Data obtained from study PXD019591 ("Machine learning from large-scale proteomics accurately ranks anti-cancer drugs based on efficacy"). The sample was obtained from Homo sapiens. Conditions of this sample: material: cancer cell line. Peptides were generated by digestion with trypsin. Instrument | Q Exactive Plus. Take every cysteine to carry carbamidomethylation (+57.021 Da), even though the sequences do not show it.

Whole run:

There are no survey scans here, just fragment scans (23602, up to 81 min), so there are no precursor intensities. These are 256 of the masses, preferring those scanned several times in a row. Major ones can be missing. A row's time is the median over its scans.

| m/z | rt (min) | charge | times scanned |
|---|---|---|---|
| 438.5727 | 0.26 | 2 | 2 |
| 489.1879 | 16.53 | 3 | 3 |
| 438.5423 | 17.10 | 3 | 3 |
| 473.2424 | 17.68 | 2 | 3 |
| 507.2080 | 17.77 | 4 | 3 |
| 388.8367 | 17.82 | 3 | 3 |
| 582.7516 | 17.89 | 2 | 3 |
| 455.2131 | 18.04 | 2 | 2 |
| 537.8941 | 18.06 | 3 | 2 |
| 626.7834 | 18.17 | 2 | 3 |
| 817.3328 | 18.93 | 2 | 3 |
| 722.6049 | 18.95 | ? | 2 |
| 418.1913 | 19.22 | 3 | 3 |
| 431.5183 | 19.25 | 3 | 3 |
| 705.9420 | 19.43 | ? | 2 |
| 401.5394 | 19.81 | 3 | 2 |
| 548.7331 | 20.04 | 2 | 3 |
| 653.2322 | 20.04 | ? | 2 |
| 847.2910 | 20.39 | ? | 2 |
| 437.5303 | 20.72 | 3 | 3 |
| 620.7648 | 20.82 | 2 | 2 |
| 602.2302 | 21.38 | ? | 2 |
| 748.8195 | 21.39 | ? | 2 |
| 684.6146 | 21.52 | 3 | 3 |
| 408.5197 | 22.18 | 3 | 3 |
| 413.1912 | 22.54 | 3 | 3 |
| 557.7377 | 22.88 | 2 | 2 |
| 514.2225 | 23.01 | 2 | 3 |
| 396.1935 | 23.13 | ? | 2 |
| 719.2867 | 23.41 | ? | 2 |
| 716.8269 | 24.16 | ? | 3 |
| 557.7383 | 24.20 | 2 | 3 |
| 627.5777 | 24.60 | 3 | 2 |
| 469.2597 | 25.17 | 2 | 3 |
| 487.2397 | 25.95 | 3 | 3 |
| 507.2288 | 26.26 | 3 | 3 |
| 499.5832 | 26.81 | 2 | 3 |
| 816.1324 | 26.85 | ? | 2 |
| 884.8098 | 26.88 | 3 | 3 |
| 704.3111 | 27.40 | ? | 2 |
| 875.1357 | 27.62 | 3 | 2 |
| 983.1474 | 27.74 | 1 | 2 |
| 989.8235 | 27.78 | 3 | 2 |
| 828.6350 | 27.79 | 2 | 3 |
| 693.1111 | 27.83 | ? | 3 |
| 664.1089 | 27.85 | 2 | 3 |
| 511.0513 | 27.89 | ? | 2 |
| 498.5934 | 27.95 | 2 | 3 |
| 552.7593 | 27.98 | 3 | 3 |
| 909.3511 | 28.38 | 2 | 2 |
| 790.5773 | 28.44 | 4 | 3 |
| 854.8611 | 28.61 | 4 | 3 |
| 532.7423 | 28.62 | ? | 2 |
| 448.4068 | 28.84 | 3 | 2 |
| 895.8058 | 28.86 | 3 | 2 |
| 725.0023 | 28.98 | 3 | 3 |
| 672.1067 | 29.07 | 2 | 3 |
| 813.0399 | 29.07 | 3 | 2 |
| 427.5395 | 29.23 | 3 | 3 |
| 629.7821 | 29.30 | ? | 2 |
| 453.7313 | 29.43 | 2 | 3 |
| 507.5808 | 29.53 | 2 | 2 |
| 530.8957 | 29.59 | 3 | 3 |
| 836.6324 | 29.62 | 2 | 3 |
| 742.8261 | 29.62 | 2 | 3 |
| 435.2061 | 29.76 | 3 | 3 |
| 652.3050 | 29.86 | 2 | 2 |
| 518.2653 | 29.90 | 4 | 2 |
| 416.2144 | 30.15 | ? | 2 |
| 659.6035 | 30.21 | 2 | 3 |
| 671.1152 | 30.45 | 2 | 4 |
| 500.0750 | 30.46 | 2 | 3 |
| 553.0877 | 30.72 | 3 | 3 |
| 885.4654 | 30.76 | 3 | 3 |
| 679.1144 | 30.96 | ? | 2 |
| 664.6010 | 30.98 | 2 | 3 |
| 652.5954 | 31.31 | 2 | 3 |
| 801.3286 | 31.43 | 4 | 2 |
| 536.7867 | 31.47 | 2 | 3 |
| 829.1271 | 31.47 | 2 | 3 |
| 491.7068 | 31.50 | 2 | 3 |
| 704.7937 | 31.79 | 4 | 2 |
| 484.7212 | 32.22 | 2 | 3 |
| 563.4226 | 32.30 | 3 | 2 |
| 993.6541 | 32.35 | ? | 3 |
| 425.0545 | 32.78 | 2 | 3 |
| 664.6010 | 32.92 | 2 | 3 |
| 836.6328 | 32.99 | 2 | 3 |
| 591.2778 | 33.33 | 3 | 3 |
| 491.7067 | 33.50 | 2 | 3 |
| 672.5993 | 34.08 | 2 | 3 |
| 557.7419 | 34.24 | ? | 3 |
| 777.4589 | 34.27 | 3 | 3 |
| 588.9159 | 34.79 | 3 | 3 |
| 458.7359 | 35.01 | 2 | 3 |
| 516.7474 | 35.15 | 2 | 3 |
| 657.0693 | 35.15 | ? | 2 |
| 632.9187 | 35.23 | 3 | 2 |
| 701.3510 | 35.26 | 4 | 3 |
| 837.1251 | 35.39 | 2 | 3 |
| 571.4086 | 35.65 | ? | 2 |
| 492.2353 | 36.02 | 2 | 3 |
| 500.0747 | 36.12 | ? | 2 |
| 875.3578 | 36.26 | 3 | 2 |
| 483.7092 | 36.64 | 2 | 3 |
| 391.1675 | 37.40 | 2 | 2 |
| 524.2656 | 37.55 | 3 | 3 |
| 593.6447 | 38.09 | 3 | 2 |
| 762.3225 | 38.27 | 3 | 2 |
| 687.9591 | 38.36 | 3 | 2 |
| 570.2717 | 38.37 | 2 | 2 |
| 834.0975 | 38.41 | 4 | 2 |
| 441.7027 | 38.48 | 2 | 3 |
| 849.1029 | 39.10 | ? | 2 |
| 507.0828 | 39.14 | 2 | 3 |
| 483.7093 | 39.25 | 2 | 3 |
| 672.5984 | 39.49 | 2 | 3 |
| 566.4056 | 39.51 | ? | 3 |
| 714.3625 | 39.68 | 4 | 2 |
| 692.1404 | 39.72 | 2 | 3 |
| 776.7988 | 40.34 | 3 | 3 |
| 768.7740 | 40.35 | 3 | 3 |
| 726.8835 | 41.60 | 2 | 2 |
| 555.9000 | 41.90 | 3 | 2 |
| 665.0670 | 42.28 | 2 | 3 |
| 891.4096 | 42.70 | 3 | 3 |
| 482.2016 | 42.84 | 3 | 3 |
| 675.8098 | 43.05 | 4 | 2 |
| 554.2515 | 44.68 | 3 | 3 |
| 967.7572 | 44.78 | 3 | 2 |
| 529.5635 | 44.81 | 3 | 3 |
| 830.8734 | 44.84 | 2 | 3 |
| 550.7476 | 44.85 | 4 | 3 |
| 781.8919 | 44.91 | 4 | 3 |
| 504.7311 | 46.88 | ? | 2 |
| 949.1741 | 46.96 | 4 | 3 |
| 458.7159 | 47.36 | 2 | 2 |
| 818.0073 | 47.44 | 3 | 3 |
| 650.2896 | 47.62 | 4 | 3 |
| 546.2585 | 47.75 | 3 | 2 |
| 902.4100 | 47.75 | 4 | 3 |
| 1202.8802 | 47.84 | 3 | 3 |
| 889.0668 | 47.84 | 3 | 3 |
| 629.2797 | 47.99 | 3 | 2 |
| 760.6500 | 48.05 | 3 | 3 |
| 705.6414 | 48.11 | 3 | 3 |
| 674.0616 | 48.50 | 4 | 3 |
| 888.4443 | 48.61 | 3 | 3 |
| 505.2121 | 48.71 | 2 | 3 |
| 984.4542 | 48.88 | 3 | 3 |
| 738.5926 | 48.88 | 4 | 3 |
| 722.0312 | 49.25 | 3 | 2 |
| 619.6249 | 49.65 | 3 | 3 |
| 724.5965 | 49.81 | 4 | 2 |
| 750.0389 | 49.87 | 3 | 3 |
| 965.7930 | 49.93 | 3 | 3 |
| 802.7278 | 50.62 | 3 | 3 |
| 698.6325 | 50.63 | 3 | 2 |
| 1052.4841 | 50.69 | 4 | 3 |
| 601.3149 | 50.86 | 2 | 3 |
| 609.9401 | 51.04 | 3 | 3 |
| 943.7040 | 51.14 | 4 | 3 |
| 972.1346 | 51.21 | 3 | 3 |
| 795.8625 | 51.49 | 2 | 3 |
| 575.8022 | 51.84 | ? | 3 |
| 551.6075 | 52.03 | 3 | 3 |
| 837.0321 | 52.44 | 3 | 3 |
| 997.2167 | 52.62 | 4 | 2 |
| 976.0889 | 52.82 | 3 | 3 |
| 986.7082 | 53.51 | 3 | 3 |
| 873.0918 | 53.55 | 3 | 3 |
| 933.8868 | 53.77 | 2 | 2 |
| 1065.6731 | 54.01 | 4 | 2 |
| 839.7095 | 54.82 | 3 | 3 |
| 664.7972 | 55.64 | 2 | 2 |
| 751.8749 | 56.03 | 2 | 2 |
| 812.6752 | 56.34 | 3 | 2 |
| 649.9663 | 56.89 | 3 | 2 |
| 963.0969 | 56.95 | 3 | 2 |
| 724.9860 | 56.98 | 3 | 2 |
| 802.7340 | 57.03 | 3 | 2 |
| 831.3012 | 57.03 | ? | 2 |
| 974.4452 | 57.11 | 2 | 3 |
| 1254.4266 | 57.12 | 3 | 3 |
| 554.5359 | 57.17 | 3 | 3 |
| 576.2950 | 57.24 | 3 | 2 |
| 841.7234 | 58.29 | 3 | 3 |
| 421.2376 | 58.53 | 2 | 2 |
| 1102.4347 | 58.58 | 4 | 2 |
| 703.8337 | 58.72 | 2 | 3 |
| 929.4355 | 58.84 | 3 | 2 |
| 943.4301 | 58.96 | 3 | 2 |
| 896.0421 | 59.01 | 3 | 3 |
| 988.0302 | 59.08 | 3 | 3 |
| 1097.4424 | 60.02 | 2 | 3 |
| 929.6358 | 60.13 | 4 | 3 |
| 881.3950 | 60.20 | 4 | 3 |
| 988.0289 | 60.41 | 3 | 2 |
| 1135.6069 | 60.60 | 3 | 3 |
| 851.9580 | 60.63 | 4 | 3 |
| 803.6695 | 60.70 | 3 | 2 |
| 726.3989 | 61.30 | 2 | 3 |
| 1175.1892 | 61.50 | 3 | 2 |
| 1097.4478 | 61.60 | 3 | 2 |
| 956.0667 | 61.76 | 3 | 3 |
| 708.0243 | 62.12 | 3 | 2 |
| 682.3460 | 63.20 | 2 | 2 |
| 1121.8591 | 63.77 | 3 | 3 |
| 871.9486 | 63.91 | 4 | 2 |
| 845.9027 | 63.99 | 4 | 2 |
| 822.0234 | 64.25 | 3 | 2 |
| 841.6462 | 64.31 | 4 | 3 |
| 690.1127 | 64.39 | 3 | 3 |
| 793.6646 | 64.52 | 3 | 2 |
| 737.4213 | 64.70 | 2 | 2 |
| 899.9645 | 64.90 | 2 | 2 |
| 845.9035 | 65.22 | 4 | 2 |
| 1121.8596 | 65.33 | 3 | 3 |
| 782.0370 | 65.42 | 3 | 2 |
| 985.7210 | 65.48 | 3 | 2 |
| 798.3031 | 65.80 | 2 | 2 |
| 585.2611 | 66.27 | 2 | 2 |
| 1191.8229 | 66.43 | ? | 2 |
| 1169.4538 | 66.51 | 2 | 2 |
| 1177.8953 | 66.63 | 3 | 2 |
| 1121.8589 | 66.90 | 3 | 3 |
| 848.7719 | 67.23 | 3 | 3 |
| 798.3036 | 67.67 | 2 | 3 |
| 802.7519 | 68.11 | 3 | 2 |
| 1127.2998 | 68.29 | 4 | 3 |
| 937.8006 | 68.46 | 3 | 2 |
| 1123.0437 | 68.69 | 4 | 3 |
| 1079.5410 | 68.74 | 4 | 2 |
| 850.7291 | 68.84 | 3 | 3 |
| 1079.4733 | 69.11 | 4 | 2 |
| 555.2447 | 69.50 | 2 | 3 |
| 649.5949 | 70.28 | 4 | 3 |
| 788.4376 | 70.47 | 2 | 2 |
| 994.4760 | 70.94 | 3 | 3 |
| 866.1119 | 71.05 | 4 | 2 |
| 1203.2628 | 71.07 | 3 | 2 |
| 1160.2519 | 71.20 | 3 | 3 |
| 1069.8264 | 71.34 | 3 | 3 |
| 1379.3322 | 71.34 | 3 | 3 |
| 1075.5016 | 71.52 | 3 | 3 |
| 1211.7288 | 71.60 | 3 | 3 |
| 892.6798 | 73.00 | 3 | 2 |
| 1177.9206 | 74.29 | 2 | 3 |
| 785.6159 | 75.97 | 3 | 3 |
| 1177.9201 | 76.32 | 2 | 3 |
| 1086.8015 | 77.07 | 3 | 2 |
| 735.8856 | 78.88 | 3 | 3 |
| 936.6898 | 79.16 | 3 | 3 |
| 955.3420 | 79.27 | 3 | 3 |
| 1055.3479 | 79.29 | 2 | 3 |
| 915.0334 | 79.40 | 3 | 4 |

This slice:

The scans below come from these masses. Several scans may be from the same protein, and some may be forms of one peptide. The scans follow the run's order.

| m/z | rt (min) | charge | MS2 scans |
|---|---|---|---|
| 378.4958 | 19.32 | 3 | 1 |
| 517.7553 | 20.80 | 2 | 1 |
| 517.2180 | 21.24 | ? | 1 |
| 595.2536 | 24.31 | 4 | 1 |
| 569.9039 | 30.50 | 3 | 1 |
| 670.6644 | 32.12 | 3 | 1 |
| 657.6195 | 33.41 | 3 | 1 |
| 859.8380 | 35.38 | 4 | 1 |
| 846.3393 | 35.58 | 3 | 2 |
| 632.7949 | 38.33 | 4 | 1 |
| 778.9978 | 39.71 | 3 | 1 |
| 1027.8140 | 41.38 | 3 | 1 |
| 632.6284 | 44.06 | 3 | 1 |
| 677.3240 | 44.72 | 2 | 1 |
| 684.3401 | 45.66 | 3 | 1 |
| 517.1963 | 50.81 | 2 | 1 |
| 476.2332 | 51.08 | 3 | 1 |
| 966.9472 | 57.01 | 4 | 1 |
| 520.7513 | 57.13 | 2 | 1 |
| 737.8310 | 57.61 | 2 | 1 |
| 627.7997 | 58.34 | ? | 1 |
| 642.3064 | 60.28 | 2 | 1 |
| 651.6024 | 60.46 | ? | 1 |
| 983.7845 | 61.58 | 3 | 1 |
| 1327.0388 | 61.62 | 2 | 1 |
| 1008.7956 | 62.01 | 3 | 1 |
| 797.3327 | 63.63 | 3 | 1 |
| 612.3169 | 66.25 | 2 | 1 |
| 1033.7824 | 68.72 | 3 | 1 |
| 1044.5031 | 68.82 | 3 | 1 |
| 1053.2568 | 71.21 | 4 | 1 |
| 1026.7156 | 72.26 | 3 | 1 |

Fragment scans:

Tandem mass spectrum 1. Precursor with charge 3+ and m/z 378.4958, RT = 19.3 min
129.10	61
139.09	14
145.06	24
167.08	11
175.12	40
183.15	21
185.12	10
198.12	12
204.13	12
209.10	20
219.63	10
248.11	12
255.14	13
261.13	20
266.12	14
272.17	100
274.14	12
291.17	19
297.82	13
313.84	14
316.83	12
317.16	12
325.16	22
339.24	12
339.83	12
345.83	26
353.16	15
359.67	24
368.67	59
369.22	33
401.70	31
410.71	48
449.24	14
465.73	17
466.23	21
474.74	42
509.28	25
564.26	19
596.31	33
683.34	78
Suggested sequence: SGAHSSAS(+79.97)PPR
Probability: 0.98
Protein: Negative elongation factor E (NELFE, P18615)
Ion assignments: 145.06 is b2 | 175.12 is y1 | 185.12 is y3(2+) | 209.10 is internal AH | 219.63 is y4-H3PO4(2+) | 255.14 is y2-NH3 | 266.12 is internal GAH | 272.17 is y2 | 345.83 is precursor-H3PO4(3+) | 353.16 is b4 | 369.22 is y3 | 410.71 is y8-H3PO4(2+) | 474.74 is y10-H3PO4(2+) | 509.28 is y5-H3PO4 | 596.31 is y6-H3PO4 | 683.34 is y7-H3PO4

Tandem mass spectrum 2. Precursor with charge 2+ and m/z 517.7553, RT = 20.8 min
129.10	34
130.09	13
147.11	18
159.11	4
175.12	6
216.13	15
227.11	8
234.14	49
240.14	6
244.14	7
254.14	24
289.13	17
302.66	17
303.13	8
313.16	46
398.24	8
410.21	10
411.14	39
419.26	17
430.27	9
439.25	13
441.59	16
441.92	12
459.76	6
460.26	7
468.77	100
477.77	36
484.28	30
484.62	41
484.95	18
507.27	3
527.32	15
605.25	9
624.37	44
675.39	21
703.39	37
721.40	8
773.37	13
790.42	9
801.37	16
Suggested sequence: SRS(+79.97)PPPVSK
Probability: 0.99
Protein: Serine/arginine-rich splicing factor 2 (SRSF2, Q01130)
Ion assignments: 129.10 is y1-H2O | 130.09 is y1-NH3 | 147.11 is y1 | 216.13 is y2-H2O | 227.11 is b2-NH3 | 234.14 is y2 | 244.14 is b2 | 254.14 is b5-H3PO4(2+) | 302.66 is b6-H3PO4(2+) | 303.13 is b5(2+) | 313.16 is b3-H3PO4 | 410.21 is b4-H3PO4 | 411.14 is b3 | 430.27 is y4 | 468.77 is precursor-H3PO4(2+) | 507.27 is b5-H3PO4 | 527.32 is y5 | 605.25 is b5 | 624.37 is y6 | 703.39 is b7-H3PO4 | 773.37 is a7 | 790.42 is b8-H3PO4 | 801.37 is b7

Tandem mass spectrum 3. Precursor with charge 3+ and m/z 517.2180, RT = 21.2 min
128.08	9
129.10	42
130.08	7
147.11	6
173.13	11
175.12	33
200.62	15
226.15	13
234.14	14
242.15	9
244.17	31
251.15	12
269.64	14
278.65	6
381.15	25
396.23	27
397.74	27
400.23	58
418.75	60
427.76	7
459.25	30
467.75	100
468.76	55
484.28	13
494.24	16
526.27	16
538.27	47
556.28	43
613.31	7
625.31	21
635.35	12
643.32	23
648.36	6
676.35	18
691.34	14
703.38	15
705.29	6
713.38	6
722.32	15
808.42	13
Suggested sequence: DQHLNNSSSS(+79.97)PQR
Probability: 0.85
Could also be: DQHLNNSSS(+79.97)SPQR (0.15)
Protein: Pericentriolar material 1 protein (PCM1, Q15154)
Ion assignments for the first candidate: 175.12 is y1 | 200.62 is y3(2+) | 278.65 is y5-H3PO4(2+) | 381.15 is b3 | 400.23 is y3 | 494.24 is b4 | 556.28 is y5-H3PO4 | 643.32 is y6-H3PO4 | 705.29 is b6-NH3 | 722.32 is b6

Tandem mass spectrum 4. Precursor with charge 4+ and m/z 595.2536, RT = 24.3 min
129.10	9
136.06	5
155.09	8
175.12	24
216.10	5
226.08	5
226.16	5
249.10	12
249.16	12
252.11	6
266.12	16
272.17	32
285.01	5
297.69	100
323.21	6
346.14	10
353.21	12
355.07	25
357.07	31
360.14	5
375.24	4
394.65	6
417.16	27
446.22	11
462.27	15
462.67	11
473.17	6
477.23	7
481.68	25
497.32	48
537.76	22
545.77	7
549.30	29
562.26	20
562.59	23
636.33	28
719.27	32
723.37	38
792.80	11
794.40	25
Suggested sequence: NRHS(+79.97)PDHPGM(+15.99)GSSQASSSSSLR
Probability: 0.85
Protein: Mediator of RNA polymerase II transcription subunit 19 (MED19, A0JLT2)
Ion assignments: 175.12 is y1 | 360.14 is b9(3+) | 375.24 is y3 | 462.27 is y4 | 462.67 is b7(2+) | 477.23 is b4-H3PO4 | 549.30 is y5 | 636.33 is y6 | 723.37 is y7 | 792.80 is b14(2+) | 794.40 is y8

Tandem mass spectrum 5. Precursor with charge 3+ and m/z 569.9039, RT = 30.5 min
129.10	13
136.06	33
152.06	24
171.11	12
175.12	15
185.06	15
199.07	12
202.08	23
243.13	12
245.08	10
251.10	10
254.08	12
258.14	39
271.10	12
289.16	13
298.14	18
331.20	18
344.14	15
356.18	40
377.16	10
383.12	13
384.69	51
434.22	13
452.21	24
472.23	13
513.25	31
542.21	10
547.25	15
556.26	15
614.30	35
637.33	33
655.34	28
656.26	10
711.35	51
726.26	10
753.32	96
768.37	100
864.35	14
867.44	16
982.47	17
Suggested sequence: SNS(+79.97)EVEDVGPTSHNR
Probability: 0.98
Protein: Probable ATP-dependent RNA helicase DDX10 (DDX10, Q13206)
Ion assignments: 175.12 is y1 | 185.06 is b2-NH3 | 202.08 is b2 | 245.08 is internal ED | 271.10 is b3-H3PO4 | 289.16 is y2 | 344.14 is internal VED | 356.18 is y6(2+) | 384.69 is y7(2+) | 434.22 is y8(2+) | 513.25 is y4 | 547.25 is y10-H2O(2+) | 556.26 is y10(2+) | 614.30 is y5 | 711.35 is y6 | 768.37 is y7 | 867.44 is y8 | 982.47 is y9

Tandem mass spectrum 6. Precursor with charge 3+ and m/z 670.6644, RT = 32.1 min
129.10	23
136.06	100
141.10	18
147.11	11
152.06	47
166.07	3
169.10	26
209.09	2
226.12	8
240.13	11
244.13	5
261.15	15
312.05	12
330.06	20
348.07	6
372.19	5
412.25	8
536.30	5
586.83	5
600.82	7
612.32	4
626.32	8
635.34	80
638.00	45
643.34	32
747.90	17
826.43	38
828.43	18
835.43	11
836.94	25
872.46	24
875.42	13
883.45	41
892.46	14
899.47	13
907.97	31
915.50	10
Suggested sequence: PAAPPRPLDRES(+79.97)PGVENK
Probability: 0.99
Protein: B-cell CLL/lymphoma 9 protein (BCL9, O00512)
Ion assignments: 129.10 is y1-H2O | 141.10 is a2 | 147.11 is y1 | 169.10 is b2 | 240.13 is b3 | 244.13 is y2-NH3 | 261.15 is y2 | 372.19 is y3-H2O | 536.30 is b10(2+) | 600.82 is b11(2+) | 635.34 is b12-H3PO4(2+) | 638.00 is precursor-H3PO4(3+) | 643.34 is y6 | 826.43 is b16-H3PO4(2+) | 836.94 is y15-H3PO4(2+) | 872.46 is y16-H3PO4(2+) | 875.42 is b16(2+) | 883.45 is b17-H3PO4(2+) | 907.97 is y17-H3PO4(2+) | 915.50 is b9

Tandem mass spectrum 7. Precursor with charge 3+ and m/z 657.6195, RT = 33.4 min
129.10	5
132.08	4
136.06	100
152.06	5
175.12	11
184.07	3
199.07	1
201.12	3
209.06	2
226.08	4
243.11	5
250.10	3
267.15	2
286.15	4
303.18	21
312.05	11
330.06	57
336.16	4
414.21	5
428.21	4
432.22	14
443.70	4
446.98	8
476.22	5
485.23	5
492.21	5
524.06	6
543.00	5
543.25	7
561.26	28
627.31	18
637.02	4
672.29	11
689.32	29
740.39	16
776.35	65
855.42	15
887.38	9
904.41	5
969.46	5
Suggested sequence: GGS(+79.97)SKDLLDNQSQEEQR
Probability: 0.60
Could also be: GGSS(+79.97)KDLLDNQSQEEQR (0.35)
Protein: Eukaryotic translation initiation factor 4 gamma 3 (EIF4G3, O43432)
Ion assignments for the first candidate: 175.12 is y1 | 184.07 is b3-H3PO4 | 243.11 is internal NQ | 286.15 is y2-NH3 | 303.18 is y2 | 336.16 is y5-H2O(2+) | 414.21 is y3-H2O | 428.21 is b9-H3PO4(2+) | 432.22 is y3 | 443.70 is y7-H2O(2+) | 485.23 is b10-H3PO4(2+) | 543.25 is y4-H2O | 561.26 is y4 | 627.31 is b7-H3PO4 | 672.29 is y5-NH3 | 689.32 is y5 | 740.39 is b8-H3PO4 | 776.35 is y6 | 855.42 is b9-H3PO4 | 887.38 is y7-NH3 | 904.41 is y7 | 969.46 is b10-H3PO4

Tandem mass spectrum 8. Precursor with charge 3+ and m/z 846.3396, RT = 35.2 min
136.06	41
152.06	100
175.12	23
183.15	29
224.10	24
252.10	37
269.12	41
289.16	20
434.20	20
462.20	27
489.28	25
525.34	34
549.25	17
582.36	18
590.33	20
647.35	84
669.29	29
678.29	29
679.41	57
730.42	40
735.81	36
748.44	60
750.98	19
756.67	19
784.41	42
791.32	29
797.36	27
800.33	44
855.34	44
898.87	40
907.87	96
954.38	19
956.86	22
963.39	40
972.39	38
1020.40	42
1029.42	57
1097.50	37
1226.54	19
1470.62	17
Suggested sequence: NGPLNESQEDEEDS(+79.97)EHGTSLNR
Probability: 0.99
Protein: Serine/threonine-protein kinase TAO3 (TAOK3, Q9H2K8)
Ion assignments: 175.12 is y1 | 252.10 is b3-NH3 | 269.12 is b3 | 289.16 is y2 | 489.28 is y4 | 549.25 is y10-H3PO4(2+) | 590.33 is y5 | 647.35 is y6 | 678.29 is y12-H3PO4(2+) | 735.81 is y13-H3PO4(2+) | 784.41 is y7 | 800.33 is y14-H3PO4(2+) | 907.87 is y16-H3PO4(2+) | 956.86 is y16(2+) | 972.39 is y17-H3PO4(2+) | 1029.42 is y18-H3PO4(2+) | 1097.50 is y10-H3PO4 | 1226.54 is y11-H3PO4 | 1470.62 is y13-H3PO4

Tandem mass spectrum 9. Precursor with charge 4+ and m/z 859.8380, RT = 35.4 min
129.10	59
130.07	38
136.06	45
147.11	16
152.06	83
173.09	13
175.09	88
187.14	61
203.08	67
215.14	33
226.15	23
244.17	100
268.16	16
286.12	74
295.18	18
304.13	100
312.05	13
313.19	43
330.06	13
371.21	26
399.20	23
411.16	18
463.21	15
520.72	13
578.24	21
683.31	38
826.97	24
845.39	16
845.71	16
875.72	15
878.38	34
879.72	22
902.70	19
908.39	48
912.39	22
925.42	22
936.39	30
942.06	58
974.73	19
Suggested sequence: MATLTSGGEKPNKDLES(+79.97)CS(+79.97)DDDNQGSKS(+79.97)PK
Probability: 0.30
Could also be: MATLTS(+79.97)GGEKPNKDLES(+79.97)CSDDDNQGSKS(+79.97)PK (0.25); MATLTS(+79.97)GGEKPNKDLESCS(+79.97)DDDNQGSKS(+79.97)PK (0.15); MATLT(+79.97)SGGEKPNKDLES(+79.97)CSDDDNQGSKS(+79.97)PK (0.05)
Protein: G patch domain-containing protein 4 (GPATCH4, Q5T3I0), if the peptide is right
Ion assignments for the first candidate: 129.10 is y1-H2O | 147.11 is y1 | 173.09 is internal AT | 175.09 is a2 | 187.14 is internal TL-CO | 203.08 is b2 | 215.14 is internal TL | 226.15 is y2-H2O | 244.17 is y2 | 286.12 is b3-H2O | 304.13 is b3 | 313.19 is y3-H3PO4 | 399.20 is b4-H2O | 411.16 is y3 | 463.21 is y8(2+) | 520.72 is y9(2+) | 578.24 is y10(2+) | 683.31 is y6 | 908.39 is y8-NH3 | 925.42 is y8

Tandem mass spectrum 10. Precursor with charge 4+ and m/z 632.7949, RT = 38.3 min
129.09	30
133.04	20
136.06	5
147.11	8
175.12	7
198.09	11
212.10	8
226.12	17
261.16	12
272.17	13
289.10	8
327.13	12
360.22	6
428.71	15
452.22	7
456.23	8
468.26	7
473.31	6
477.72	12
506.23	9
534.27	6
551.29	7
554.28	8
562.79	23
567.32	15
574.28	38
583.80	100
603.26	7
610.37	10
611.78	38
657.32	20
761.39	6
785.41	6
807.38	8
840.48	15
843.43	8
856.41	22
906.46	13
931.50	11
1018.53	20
Suggested sequence: AGCSGLGHPIQLDPNQKT(+79.97)PENSK
Probability: 0.90
Protein: 2'-5'-oligoadenylate synthase 3 (OAS3, Q9Y6K5)
Ion assignments: 133.04 is C(cam) immonium | 147.11 is y1 | 289.10 is b3 | 327.13 is internal DPN | 468.26 is internal PNQK | 506.23 is y8(2+) | 562.79 is y10-H3PO4(2+) | 574.28 is y5 | 603.26 is b7 | 611.78 is y10(2+) | 657.32 is y6-H3PO4 | 785.41 is y7-H3PO4

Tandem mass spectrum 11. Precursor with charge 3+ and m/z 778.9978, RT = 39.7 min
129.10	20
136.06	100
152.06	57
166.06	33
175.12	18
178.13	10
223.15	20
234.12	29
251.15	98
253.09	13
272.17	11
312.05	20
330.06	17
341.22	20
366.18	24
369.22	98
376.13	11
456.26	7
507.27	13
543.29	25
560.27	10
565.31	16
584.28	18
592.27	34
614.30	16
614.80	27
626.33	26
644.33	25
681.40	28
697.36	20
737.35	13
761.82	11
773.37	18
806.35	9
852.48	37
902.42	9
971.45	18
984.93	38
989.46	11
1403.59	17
Suggested sequence: LHDFLAHSS(+79.97)EESEETSSPPR
Probability: 0.50
Could also be: LHDFLAHS(+79.97)SEESEETSSPPR (0.45); LHDFLAHSSEES(+79.97)EETSSPPR (0.05)
Protein: Transcriptional regulator ATRX (ATRX, P46100)
Ion assignments for the first candidate: 175.12 is y1 | 223.15 is a2 | 251.15 is b2 | 253.09 is internal HD | 272.17 is y2 | 366.18 is b3 | 369.22 is y3 | 456.26 is y4 | 543.29 is y5 | 560.27 is b10-H3PO4(2+) | 626.33 is b5 | 644.33 is y6 | 697.36 is b6 | 773.37 is y7 | 806.35 is y15-H3PO4(2+) | 902.42 is y8 | 971.45 is y9-H2O | 989.46 is y9 | 1403.59 is y13-H3PO4

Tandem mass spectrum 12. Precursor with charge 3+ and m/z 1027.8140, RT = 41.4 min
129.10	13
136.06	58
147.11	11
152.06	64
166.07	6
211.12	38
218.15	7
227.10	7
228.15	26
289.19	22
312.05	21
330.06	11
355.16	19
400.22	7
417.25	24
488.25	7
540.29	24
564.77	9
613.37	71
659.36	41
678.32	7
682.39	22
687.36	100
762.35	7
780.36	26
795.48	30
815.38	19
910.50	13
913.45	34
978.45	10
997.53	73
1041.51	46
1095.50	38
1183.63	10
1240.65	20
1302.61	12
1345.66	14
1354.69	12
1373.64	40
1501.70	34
Suggested sequence: ARPSQFPEQSSSAQQNGSVSDIS(+79.97)PVQAAK
Probability: 0.99
Protein: Kinesin-like protein KIF2A (KIF2A, O00139)
Ion assignments: 129.10 is y1-H2O | 147.11 is y1 | 211.12 is b2-NH3 | 218.15 is y2 | 227.10 is internal PE | 228.15 is b2 | 289.19 is y3 | 355.16 is internal PEQ | 400.22 is y4-NH3 | 417.25 is y4 | 540.29 is b5 | 564.77 is b10(2+) | 613.37 is y6 | 659.36 is a6 | 678.32 is b13-H2O(2+) | 682.39 is y7-H3PO4 | 687.36 is b6 | 762.35 is y7-H2O | 780.36 is y7 | 795.48 is y8-H3PO4 | 815.38 is b15(2+) | 910.50 is y9-H3PO4 | 913.45 is b8 | 997.53 is y10-H3PO4 | 1041.51 is b9 | 1095.50 is y10 | 1183.63 is y12-H3PO4 | 1240.65 is y13-H3PO4 | 1302.61 is b12 | 1354.69 is y14-H3PO4 | 1373.64 is b13 | 1501.70 is b14

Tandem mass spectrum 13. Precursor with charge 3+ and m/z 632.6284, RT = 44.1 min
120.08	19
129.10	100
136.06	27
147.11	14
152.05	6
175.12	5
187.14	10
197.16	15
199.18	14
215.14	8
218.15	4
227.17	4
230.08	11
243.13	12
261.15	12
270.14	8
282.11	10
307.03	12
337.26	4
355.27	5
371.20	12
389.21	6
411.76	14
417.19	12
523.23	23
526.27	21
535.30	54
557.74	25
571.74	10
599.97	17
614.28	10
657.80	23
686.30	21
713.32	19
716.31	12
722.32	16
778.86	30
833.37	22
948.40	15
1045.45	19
Suggested sequence: KLIESLS(+79.97)PDFCHQNK
Probability: 0.99
Protein: WD repeat and coiled-coil-containing protein (WDCP, Q9H6R7)
Ion assignments: 120.08 is F immonium | 129.10 is y1-H2O | 147.11 is y1 | 199.18 is internal LI-CO | 215.14 is internal IE-CO | 227.17 is internal LI | 243.13 is internal IE | 261.15 is y2 | 337.26 is b3-H2O | 355.27 is b3 | 371.20 is y3-H2O | 389.21 is y3 | 417.19 is y6(2+) | 523.23 is y8(2+) | 526.27 is y4 | 557.74 is y9-H3PO4(2+) | 599.97 is precursor-H3PO4(3+) | 614.28 is y10-H3PO4(2+) | 657.80 is y11-H3PO4(2+) | 686.30 is y5 | 722.32 is y12-H3PO4(2+) | 778.86 is y13-H3PO4(2+) | 833.37 is y6 | 948.40 is y7 | 1045.45 is y8

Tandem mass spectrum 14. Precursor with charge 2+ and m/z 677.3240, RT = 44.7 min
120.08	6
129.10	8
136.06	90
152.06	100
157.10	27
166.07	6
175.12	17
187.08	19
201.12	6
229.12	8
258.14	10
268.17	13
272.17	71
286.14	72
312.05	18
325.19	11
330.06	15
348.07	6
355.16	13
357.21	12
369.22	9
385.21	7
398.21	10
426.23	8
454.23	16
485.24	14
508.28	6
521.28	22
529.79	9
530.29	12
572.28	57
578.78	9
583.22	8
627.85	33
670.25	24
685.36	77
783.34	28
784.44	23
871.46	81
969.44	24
Suggested sequence: VGEVSVLSSGS(+79.97)PR
Probability: 0.98
Protein: Histone-lysine N-methyltransferase 2D (KMT2D, O14686)
Ion assignments: 129.10 is a2 | 157.10 is b2 | 175.12 is y1 | 201.12 is internal LS | 229.12 is internal EV | 258.14 is a3 | 272.17 is y2 | 286.14 is b3 | 357.21 is a4 | 385.21 is b4 | 398.21 is y4-H3PO4 | 454.23 is b5-H2O | 485.24 is y5-H3PO4 | 572.28 is y6-H3PO4 | 583.22 is y5 | 670.25 is y6 | 685.36 is y7-H3PO4 | 783.34 is y7 | 784.44 is y8-H3PO4 | 871.46 is y9-H3PO4 | 969.44 is y9

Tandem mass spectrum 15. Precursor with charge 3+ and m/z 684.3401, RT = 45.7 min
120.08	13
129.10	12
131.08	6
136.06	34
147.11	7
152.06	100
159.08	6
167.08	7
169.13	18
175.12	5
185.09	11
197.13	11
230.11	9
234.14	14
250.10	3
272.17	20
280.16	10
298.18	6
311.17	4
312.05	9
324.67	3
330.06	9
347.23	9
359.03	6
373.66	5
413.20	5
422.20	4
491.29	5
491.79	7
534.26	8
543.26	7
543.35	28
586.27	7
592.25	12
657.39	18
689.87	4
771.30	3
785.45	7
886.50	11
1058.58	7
Suggested sequence: ASPVTTS(+79.97)PTAATTQNPVLSK
Probability: 0.60
Could also be: ASPVTT(+79.97)SPTAATTQNPVLSK (0.10); ASPVT(+79.97)TSPTAATTQNPVLSK (0.05); ASPVTTSPT(+79.97)AATTQNPVLSK (0.05)
Protein: Isoform 3 of Ligand-dependent corepressor (LCOR, Q96JN0-3) (or a close relative), if the peptide is right
Ion assignments for the first candidate: 129.10 is y1-H2O | 131.08 is a2 | 147.11 is y1 | 159.08 is b2 | 234.14 is y2 | 280.16 is internal PVT-H2O | 298.18 is internal PVT | 311.17 is internal NPV | 347.23 is y3 | 543.35 is y5 | 657.39 is y6 | 785.45 is y7 | 886.50 is y8 | 1058.58 is y10

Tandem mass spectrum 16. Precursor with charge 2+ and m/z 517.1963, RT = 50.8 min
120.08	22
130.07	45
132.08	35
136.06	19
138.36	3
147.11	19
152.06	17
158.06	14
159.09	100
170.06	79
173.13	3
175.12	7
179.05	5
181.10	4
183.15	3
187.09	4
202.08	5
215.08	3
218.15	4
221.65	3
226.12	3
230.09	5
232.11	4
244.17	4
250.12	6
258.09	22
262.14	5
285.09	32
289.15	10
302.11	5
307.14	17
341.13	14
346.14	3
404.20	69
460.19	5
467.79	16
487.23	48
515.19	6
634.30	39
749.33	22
Suggested sequence: WDFT(+79.97)PCK
Probability: 0.99
Protein: V-type proton ATPase catalytic subunit A (ATP6V1A, P38606)
Ion assignments: 120.08 is F immonium | 147.11 is y1 | 159.09 is W immonium | 230.09 is internal PC-CO | 258.09 is internal PC | 302.11 is b2 | 307.14 is y2 | 404.20 is y3 | 487.23 is y4-H3PO4 | 634.30 is y5-H3PO4 | 749.33 is y6-H3PO4

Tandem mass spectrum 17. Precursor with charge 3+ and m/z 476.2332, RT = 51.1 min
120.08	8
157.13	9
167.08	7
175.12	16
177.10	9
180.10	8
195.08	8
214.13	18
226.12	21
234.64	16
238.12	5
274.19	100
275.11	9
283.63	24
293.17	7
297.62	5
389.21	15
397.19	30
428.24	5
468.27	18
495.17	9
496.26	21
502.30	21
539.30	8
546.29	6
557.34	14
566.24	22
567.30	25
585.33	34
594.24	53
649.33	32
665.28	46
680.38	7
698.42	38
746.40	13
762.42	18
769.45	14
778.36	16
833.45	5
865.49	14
Suggested sequence: RGS(+79.97)NVALM(+15.99)LDVR
Probability: 0.99
Protein: Tyrosine-protein phosphatase non-receptor type 7 (PTPN7, P35236)
Ion assignments: 175.12 is y1 | 214.13 is b2 | 274.19 is y2 | 297.62 is b5(2+) | 389.21 is y3 | 397.19 is b4-H3PO4 | 495.17 is b4 | 496.26 is b5-H3PO4 | 502.30 is y4 | 566.24 is a5 | 567.30 is b6-H3PO4 | 585.33 is y5-CH4SO | 594.24 is b5 | 649.33 is y5 | 665.28 is b6 | 680.38 is b7-H3PO4 | 698.42 is y6-CH4SO | 762.42 is y6 | 769.45 is y7-CH4SO | 778.36 is b7 | 833.45 is y7

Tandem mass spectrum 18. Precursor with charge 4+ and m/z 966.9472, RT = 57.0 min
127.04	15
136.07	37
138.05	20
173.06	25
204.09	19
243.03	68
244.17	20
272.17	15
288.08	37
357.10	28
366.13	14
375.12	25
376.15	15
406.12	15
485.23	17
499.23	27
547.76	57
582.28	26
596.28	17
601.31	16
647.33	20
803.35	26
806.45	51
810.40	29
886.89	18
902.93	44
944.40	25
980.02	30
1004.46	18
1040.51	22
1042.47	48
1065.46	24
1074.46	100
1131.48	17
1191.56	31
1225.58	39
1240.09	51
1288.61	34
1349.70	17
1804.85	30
Suggested sequence: YGPQYGHPPPPPPPPEYGPHADS(+79.97)PVLMVYGLDQSK
Probability: 0.80
Could also be: YGPQYGHPPPPPPPPEY(+79.97)GPHADSPVLMVYGLDQSK (0.10)
Protein: Heterogeneous nuclear ribonucleoprotein L (HNRNPL, P14866)
Ion assignments for the first candidate: 136.07 is Y immonium | 499.23 is b9(2+) | 547.76 is b10(2+) | 596.28 is b11(2+) | 647.33 is y6 | 803.35 is b7 | 810.40 is y7 | 1004.46 is b19-H2O(2+) | 1040.51 is y9 | 1191.56 is b11 | 1240.09 is y23-H3PO4(2+) | 1288.61 is b12 | 1349.70 is y12

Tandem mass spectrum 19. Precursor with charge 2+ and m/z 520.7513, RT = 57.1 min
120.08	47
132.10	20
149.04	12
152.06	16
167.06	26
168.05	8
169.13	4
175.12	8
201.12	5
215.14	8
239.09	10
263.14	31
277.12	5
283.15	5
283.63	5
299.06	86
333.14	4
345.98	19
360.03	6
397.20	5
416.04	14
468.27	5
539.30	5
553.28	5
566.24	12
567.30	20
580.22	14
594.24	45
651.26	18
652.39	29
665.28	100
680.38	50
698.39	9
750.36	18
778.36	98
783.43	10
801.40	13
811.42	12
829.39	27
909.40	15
Relative to scan 17, the neutral mass is about 386.19 Da lighter. Shared peaks include that scan's b5, b6 and b7. Shifted by that mass: scan 17's y5 to 263.14 (y2 here).
Suggested sequence: RGS(+79.97)NVALML
Probability: 0.99
Protein: Tyrosine-protein phosphatase non-receptor type 7 (PTPN7, P35236)
Ion assignments: 132.10 is y1 | 263.14 is y2 | 283.15 is b3-H3PO4 | 333.14 is b6(2+) | 397.20 is b4-H3PO4 | 566.24 is a5 | 567.30 is b6-H3PO4 | 594.24 is b5 | 665.28 is b6 | 680.38 is b7-H3PO4 | 778.36 is b7 | 811.42 is b8-H3PO4 | 909.40 is b8

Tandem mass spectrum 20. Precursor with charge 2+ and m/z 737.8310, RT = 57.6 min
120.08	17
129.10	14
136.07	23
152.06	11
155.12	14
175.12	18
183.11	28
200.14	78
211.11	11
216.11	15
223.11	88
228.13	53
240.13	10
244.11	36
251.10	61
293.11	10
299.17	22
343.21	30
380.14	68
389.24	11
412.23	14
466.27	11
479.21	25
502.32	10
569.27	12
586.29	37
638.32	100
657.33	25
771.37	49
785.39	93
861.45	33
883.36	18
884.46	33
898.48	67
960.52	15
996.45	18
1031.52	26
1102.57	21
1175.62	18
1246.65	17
Suggested sequence: SYEVLFPES(+79.97)PAR
Probability: 0.99
Protein: Histone-lysine N-methyltransferase 2D (KMT2D, O14686)
Ion assignments: 120.08 is F immonium | 136.07 is Y immonium | 175.12 is y1 | 223.11 is a2 | 251.10 is b2 | 293.11 is internal YE | 343.21 is y3 | 380.14 is b3 | 412.23 is y4-H3PO4 | 479.21 is b4 | 638.32 is y6-H3PO4 | 785.39 is y7-H3PO4 | 883.36 is y7 | 898.48 is y8-H3PO4 | 996.45 is y8

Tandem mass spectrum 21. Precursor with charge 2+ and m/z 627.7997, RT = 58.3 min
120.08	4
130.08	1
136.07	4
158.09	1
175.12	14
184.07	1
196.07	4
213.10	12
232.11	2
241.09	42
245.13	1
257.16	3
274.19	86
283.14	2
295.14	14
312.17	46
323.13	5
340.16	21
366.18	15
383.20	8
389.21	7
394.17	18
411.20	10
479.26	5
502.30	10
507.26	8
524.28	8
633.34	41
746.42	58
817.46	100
Relative to scan 17, this peptide measures about 172.09 Da lighter. Shared peaks include that scan's y1, y2, y3 and y4.
Suggested sequence: GS(+79.97)NVALMLDVR
Probability: 0.99
Protein: Tyrosine-protein phosphatase non-receptor type 7 (PTPN7, P35236)
Ion assignments: 158.09 is y1-NH3 | 175.12 is y1 | 241.09 is b3-H3PO4 | 245.13 is internal LM | 257.16 is y2-NH3 | 274.19 is y2 | 340.16 is b4-H3PO4 | 389.21 is y3 | 411.20 is b5-H3PO4 | 502.30 is y4 | 524.28 is b6-H3PO4 | 633.34 is y5 | 746.42 is y6 | 817.46 is y7

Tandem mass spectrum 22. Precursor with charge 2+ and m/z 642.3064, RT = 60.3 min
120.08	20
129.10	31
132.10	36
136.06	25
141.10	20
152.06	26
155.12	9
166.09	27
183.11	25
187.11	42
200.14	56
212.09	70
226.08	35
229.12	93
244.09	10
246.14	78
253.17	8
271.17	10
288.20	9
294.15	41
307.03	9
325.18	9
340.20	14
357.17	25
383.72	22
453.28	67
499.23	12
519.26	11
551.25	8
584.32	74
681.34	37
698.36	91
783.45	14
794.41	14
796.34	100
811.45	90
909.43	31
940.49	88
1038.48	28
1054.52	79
Suggested sequence: KAAS(+79.97)LMNLENI
Probability: 0.99
Protein: Sodium channel and clathrin linker 1 (SCLT1, Q96NL6)
Ion assignments: 132.10 is y1 | 183.11 is b2-NH3 | 200.14 is b2 | 226.08 is internal EN-H2O | 229.12 is y2-NH3 | 244.09 is internal EN | 246.14 is y2 | 253.17 is b3-H2O | 271.17 is b3 | 340.20 is b4-H3PO4 | 357.17 is y3-H2O | 453.28 is b5-H3PO4 | 551.25 is b5 | 584.32 is b6-H3PO4 | 698.36 is b7-H3PO4 | 796.34 is b7 | 811.45 is b8-H3PO4 | 909.43 is b8 | 940.49 is b9-H3PO4 | 1038.48 is b9 | 1054.52 is b10-H3PO4

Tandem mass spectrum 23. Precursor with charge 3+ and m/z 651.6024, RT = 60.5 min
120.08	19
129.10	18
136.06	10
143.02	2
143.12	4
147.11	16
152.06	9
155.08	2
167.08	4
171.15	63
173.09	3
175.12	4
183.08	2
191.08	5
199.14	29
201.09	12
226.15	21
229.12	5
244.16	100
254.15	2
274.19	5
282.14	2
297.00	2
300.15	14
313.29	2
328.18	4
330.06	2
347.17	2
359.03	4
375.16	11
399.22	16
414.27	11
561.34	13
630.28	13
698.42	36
Suggested sequence: VVEAVNSDS(+79.97)DS(+79.97)EFGIPK
Probability: 0.35
Could also be: VVEAVNS(+79.97)DSDS(+79.97)EFGIPK (0.30); VVEAVNS(+79.97)DS(+79.97)DSEFGIPK (0.25)
Protein: DNA topoisomerase 2-beta (TOP2B, Q02880)
Ion assignments for the first candidate: 120.08 is F immonium | 129.10 is y1-H2O | 147.11 is y1 | 171.15 is a2 | 173.09 is internal EA-CO | 183.08 is internal EA-H2O | 199.14 is b2 | 201.09 is internal EA | 226.15 is y2-H2O | 229.12 is internal VE | 244.16 is y2 | 282.14 is internal VEA-H2O | 300.15 is internal VEA | 328.18 is b3 | 399.22 is b4 | 414.27 is y4 | 561.34 is y5

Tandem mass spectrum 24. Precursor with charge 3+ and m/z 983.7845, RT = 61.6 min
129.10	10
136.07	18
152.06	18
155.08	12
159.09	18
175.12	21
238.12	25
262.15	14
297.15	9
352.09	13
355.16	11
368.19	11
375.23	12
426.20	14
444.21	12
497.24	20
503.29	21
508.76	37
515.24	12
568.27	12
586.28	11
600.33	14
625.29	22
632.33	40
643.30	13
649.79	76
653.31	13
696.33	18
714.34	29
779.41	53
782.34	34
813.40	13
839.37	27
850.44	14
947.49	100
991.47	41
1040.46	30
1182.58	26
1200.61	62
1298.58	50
Suggested sequence: ETAAAAAGAVGPPGSWGAEPSS(+79.97)PAFEQLSR
Probability: 0.90
Could also be: ETAAAAAGAVGPPGSWGAEPS(+79.97)SPAFEQLSR (0.10)
Protein: Histone-lysine N-methyltransferase 2D (KMT2D, O14686)
Ion assignments for the first candidate: 155.08 is internal GP | 159.09 is W immonium | 175.12 is y1 | 262.15 is y2 | 352.09 is internal PSS(+79.97) | 355.16 is b4-H2O | 375.23 is y3 | 426.20 is b5-H2O | 444.21 is b5 | 497.24 is b6-H2O | 503.29 is y4 | 508.76 is y9-H3PO4(2+) | 515.24 is b6 | 568.27 is b7-H2O | 586.28 is b7 | 625.29 is b8-H2O | 632.33 is y5 | 643.30 is b8 | 649.79 is y11(2+) | 696.33 is b9-H2O | 714.34 is b9 | 779.41 is y6 | 813.40 is b10 | 850.44 is y7 | 947.49 is y8 | 991.47 is y19-H3PO4(2+) | 1040.46 is y19(2+) | 1200.61 is y11-H3PO4 | 1298.58 is y11

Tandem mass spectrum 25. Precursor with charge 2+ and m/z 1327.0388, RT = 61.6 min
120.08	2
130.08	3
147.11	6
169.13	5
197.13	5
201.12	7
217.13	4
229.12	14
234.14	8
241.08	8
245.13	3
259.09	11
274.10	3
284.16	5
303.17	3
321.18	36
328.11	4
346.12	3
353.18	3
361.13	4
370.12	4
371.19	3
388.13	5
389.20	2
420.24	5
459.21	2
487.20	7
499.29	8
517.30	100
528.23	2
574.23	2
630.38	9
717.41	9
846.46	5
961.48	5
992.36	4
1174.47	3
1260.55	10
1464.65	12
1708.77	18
Suggested sequence: VEEESTGDPFGFDS(+79.97)DDESLPVSSK
Probability: 0.99
Protein: Wings apart-like protein homolog (WAPL, Q7Z5K2)
Ion assignments: 120.08 is F immonium | 130.08 is y1-NH3 | 147.11 is y1 | 169.13 is internal PV-CO | 197.13 is internal PV | 201.12 is a2 | 217.13 is internal PF-CO | 229.12 is b2 | 234.14 is y2 | 241.08 is internal EE-H2O | 245.13 is internal PF | 259.09 is internal EE | 274.10 is internal TGD | 284.16 is internal PVS | 303.17 is y3-H2O | 321.18 is y3 | 328.11 is internal EES-H2O | 346.12 is internal EES | 361.13 is internal STGD | 370.12 is internal EEE-H2O | 371.19 is internal PVSS | 388.13 is internal EEE | 420.24 is y4 | 459.21 is a4 | 487.20 is b4 | 499.29 is y5-H2O | 517.30 is y5 | 574.23 is b5 | 630.38 is y6 | 717.41 is y7 | 846.46 is y8 | 961.48 is y9 | 1260.55 is y12-H3PO4 | 1464.65 is y14-H3PO4 | 1708.77 is y16-H3PO4

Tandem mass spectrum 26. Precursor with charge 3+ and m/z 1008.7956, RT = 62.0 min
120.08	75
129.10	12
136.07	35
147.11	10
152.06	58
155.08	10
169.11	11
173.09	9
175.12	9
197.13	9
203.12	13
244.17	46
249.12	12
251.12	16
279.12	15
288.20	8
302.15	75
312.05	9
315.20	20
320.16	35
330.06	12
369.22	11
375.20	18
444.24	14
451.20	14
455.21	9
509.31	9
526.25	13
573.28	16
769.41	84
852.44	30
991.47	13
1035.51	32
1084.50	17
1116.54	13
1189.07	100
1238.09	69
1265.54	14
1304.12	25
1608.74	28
Suggested sequence: ATFMVGSYGPRPEEYEFLT(+79.97)PVEEAPK
Probability: 0.90
Protein: Rho GDP-dissociation inhibitor 2 (ARHGDIB, P52566)
Ion assignments: 120.08 is F immonium | 129.10 is y1-H2O | 147.11 is y1 | 155.08 is b2-H2O | 197.13 is internal PV | 244.17 is y2 | 249.12 is internal TF | 251.12 is internal FM-CO | 279.12 is internal FM | 302.15 is b3-H2O | 315.20 is y3 | 320.16 is b3 | 444.24 is y4 | 451.20 is b4 | 455.21 is internal PVEE | 526.25 is internal PVEEA | 573.28 is y5 | 769.41 is y7 | 852.44 is y8-H3PO4 | 1035.51 is y18-H3PO4(2+) | 1084.50 is y18(2+) | 1189.07 is y21-H3PO4(2+) | 1304.12 is y23-H3PO4(2+)

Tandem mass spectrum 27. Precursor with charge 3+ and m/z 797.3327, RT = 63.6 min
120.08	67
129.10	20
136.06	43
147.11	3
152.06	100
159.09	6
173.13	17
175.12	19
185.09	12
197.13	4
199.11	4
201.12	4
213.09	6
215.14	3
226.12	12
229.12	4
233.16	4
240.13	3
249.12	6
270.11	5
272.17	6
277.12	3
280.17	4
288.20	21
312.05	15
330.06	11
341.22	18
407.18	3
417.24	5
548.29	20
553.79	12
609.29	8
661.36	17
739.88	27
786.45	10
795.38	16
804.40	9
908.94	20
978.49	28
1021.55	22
Suggested sequence: ETFS(+79.97)S(+79.97)AEGTVDKDTTIMELR
Probability: 0.40
Could also be: ET(+79.97)FS(+79.97)SAEGTVDKDTTIMELR (0.25); ET(+79.97)FSS(+79.97)AEGTVDKDTTIMELR (0.25)
Protein: Transcriptional regulator ATRX (ATRX, P46100)
Ion assignments for the first candidate: 120.08 is F immonium | 175.12 is y1 | 213.09 is b2-H2O | 288.20 is y2 | 417.24 is y3 | 548.29 is y4 | 553.79 is y9(2+) | 661.36 is y5 | 739.88 is y13(2+) | 804.40 is y14(2+) | 978.49 is y8

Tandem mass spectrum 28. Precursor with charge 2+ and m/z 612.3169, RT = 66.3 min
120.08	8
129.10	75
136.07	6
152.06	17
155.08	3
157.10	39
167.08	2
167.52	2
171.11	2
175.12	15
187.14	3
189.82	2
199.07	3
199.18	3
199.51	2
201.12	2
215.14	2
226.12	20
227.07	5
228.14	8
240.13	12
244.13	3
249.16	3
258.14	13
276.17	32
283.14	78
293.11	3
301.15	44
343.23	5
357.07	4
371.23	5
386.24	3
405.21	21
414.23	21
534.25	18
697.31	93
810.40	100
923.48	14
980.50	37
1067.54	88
Suggested sequence: KEYIDGLETR
Probability: 0.50
Protein: Cyclic AMP-responsive element-binding protein 3-like protein 3 (CREB3L3, Q68CJ9), if the peptide is right
Ion assignments: 175.12 is y1 | 240.13 is b2-H2O | 258.14 is b2 | 276.17 is y2 | 405.21 is y3

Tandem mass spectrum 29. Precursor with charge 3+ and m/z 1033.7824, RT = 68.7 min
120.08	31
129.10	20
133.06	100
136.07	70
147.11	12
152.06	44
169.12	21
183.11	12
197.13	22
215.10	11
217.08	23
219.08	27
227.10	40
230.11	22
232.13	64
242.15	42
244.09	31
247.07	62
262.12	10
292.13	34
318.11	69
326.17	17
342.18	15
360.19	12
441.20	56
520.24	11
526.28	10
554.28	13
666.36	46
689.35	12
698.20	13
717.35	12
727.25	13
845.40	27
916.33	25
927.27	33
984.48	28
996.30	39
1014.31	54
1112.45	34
Suggested sequence: KGS(+79.97)DDDGGDSPVQDIDTPEVDLYQLQVN
Probability: 0.85
Protein: Histone deacetylase complex subunit SAP30 (SAP30, O75446)
Ion assignments: 133.06 is y1 | 215.10 is y2-NH3 | 232.13 is y2 | 342.18 is y3-H2O | 360.19 is y3 | 441.20 is internal PEVD | 554.28 is internal PEVDL | 698.20 is b6 | 727.25 is b14(2+) | 916.33 is b10-H3PO4 | 927.27 is b9 | 996.30 is b10-H2O | 1014.31 is b10 | 1112.45 is b12-H3PO4

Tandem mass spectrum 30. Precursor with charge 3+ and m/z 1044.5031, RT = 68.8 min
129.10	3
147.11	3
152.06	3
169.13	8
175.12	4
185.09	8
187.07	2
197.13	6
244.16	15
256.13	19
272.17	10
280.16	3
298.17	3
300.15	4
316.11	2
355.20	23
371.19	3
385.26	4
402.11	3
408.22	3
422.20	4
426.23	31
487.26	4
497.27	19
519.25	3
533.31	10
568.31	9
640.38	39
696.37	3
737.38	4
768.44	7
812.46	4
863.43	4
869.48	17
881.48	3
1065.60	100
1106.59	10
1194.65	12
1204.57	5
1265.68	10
Suggested sequence: EIQS(+79.97)PLSSICDGSIALDAEPVTQPASLPR
Probability: 0.75
Could also be: EIQSPLS(+79.97)SICDGSIALDAEPVTQPASLPR (0.05)
Protein: WD repeat and coiled-coil-containing protein (WDCP, Q9H6R7), if the peptide is right
Ion assignments for the first candidate: 169.13 is internal PV-CO | 175.12 is y1 | 187.07 is internal DA | 197.13 is internal PV | 256.13 is internal PAS | 272.17 is y2 | 280.16 is internal PLS-H2O | 298.17 is internal PLS | 300.15 is internal ALD | 316.11 is internal DAE | 371.19 is b3 | 385.26 is y3 | 426.23 is internal PVTQ | 533.31 is y10(2+) | 640.38 is y6 | 737.38 is b7-H3PO4 | 768.44 is y7 | 869.48 is y8 | 1065.60 is y10 | 1194.65 is y11 | 1265.68 is y12

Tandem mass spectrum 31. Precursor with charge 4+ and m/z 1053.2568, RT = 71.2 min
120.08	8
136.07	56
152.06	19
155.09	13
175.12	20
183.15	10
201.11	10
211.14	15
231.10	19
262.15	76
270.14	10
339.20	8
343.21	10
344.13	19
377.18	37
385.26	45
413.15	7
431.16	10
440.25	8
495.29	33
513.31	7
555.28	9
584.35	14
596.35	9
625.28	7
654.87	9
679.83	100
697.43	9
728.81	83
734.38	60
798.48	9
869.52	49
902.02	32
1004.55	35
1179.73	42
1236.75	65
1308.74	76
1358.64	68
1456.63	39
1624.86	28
Suggested sequence: TPLQRPFLQGGLPLGNLPSSSPMDSYPGLCQS(+79.97)PFLDSR
Probability: 0.60
Protein: Histone-lysine N-methyltransferase 2D (KMT2D, O14686), if the peptide is right
Ion assignments: 120.08 is F immonium | 136.07 is Y immonium | 175.12 is y1 | 183.15 is internal PL-CO | 211.14 is internal PL | 262.15 is y2 | 339.20 is internal PLQ | 344.13 is internal PMD | 377.18 is y3 | 431.16 is internal SPMD | 440.25 is b4 | 495.29 is internal PLGNL | 596.35 is b5 | 654.87 is b12(2+) | 679.83 is y12-H3PO4(2+) | 728.81 is y12(2+) | 734.38 is y6 | 902.02 is b17(2+) | 1308.74 is b12 | 1358.64 is y12-H3PO4 | 1456.63 is y12

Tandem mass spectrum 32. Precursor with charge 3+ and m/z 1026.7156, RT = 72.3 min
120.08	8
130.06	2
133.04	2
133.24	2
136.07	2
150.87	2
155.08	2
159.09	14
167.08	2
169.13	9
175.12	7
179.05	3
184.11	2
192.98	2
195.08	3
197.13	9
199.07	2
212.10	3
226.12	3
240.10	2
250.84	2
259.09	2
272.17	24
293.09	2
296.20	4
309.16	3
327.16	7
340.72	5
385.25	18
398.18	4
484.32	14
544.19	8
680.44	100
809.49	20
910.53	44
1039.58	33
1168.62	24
Suggested sequence: NPWS(+79.97)DDES(+79.97)KS(+79.97)ES(+79.97)DLEETEPVVIPR
Probability: 0.75
Protein: DNA topoisomerase 2-beta (TOP2B, Q02880), if the peptide is right
Ion assignments: 159.09 is W immonium | 169.13 is internal PV-CO | 175.12 is y1 | 184.11 is a2 | 195.08 is b2-NH3 | 197.13 is internal PV | 212.10 is b2 | 259.09 is internal EE | 272.17 is y2 | 296.20 is internal PVV | 340.72 is y6(2+) | 385.25 is y3 | 398.18 is b3 | 484.32 is y4 | 680.44 is y6 | 809.49 is y7 | 910.53 is y8 | 1039.58 is y9 | 1168.62 is y10

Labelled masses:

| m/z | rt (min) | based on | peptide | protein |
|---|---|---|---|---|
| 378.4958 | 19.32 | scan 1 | SGAHSSAS(+79.97)PPR | NELFE |
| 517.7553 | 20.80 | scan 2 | SRS(+79.97)PPPVSK | SRSF2 |
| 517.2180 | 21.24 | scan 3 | DQHLNNSSSS(+79.97)PQR (site uncertain) | PCM1 |
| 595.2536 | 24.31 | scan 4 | NRHS(+79.97)PDHPGM(+15.99)GSSQASSSSSLR | MED19 |
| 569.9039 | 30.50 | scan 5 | SNS(+79.97)EVEDVGPTSHNR | DDX10 |
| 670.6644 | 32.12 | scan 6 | PAAPPRPLDRES(+79.97)PGVENK | BCL9 |
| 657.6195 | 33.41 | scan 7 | GGS(+79.97)SKDLLDNQSQEEQR (site uncertain) | EIF4G3 |
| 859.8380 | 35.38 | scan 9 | MATLTSGGEKPNKDLES(+79.97)CS(+79.97)DDDNQGSKS(+79.97)PK (only a guess) | GPATCH4, if the peptide is right |
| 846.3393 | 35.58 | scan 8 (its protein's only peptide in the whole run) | NGPLNESQEDEEDS(+79.97)EHGTSLNR | TAOK3 (rests on one peptide) |
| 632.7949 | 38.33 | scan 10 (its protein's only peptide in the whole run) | AGCSGLGHPIQLDPNQKT(+79.97)PENSK | OAS3 (rests on one peptide) |
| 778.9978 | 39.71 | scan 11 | LHDFLAHSS(+79.97)EESEETSSPPR (site uncertain) | ATRX |
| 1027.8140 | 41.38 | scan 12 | ARPSQFPEQSSSAQQNGSVSDIS(+79.97)PVQAAK | KIF2A |
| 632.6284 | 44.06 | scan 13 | KLIESLS(+79.97)PDFCHQNK | WDCP |
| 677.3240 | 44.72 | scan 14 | VGEVSVLSSGS(+79.97)PR | KMT2D |
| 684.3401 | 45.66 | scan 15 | ASPVTTS(+79.97)PTAATTQNPVLSK (uncertain) | LCOR (or a close relative), if the peptide is right |
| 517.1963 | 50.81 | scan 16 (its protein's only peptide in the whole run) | WDFT(+79.97)PCK | ATP6V1A (rests on one peptide) |
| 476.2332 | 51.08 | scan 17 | RGS(+79.97)NVALM(+15.99)LDVR | PTPN7 |
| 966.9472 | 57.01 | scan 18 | YGPQYGHPPPPPPPPEYGPHADS(+79.97)PVLMVYGLDQSK (site uncertain) | HNRNPL |
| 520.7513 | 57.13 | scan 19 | RGS(+79.97)NVALML | PTPN7 |
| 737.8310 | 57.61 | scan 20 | SYEVLFPES(+79.97)PAR | KMT2D |
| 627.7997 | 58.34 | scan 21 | GS(+79.97)NVALMLDVR | PTPN7 |
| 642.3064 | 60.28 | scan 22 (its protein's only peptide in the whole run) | KAAS(+79.97)LMNLENI | SCLT1 (rests on one peptide) |
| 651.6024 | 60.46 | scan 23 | VVEAVNSDS(+79.97)DS(+79.97)EFGIPK (site uncertain) | TOP2B |
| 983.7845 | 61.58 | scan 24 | ETAAAAAGAVGPPGSWGAEPSS(+79.97)PAFEQLSR (site uncertain) | KMT2D |
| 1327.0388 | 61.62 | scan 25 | VEEESTGDPFGFDS(+79.97)DDESLPVSSK | WAPL |
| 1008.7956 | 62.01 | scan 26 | ATFMVGSYGPRPEEYEFLT(+79.97)PVEEAPK | ARHGDIB |
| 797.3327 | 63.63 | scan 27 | ETFS(+79.97)S(+79.97)AEGTVDKDTTIMELR (site uncertain) | ATRX |
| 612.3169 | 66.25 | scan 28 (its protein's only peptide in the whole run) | KEYIDGLETR (uncertain) | CREB3L3, if the peptide is right (rests on one peptide) |
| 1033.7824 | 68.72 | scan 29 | KGS(+79.97)DDDGGDSPVQDIDTPEVDLYQLQVN | SAP30 |
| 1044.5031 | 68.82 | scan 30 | EIQS(+79.97)PLSSICDGSIALDAEPVTQPASLPR (uncertain) | WDCP, if the peptide is right |
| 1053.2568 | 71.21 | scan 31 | TPLQRPFLQGGLPLGNLPSSSPMDSYPGLCQS(+79.97)PFLDSR (uncertain) | KMT2D, if the peptide is right |
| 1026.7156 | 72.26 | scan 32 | NPWS(+79.97)DDES(+79.97)KS(+79.97)ES(+79.97)DLEETEPVVIPR (uncertain) | TOP2B, if the peptide is right |

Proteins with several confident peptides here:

- Scans 11 and 27: 2 peptides of Transcriptional regulator ATRX (ATRX, P46100). These scans cover residues 18-37 and 886-905 of its 2492 residues.
- Scans 14, 20 and 24: 3 peptides of Histone-lysine N-methyltransferase 2D (KMT2D, O14686). These scans cover residues 38-50, 2705-2734 and 4814-4825 of its 5537 residues. Scan 31 may belong here too.
- Scans 17, 19 and 21: 3 peptides of Tyrosine-protein phosphatase non-receptor type 7 (PTPN7, P35236). These scans cover residues 42-53 of its 360 residues.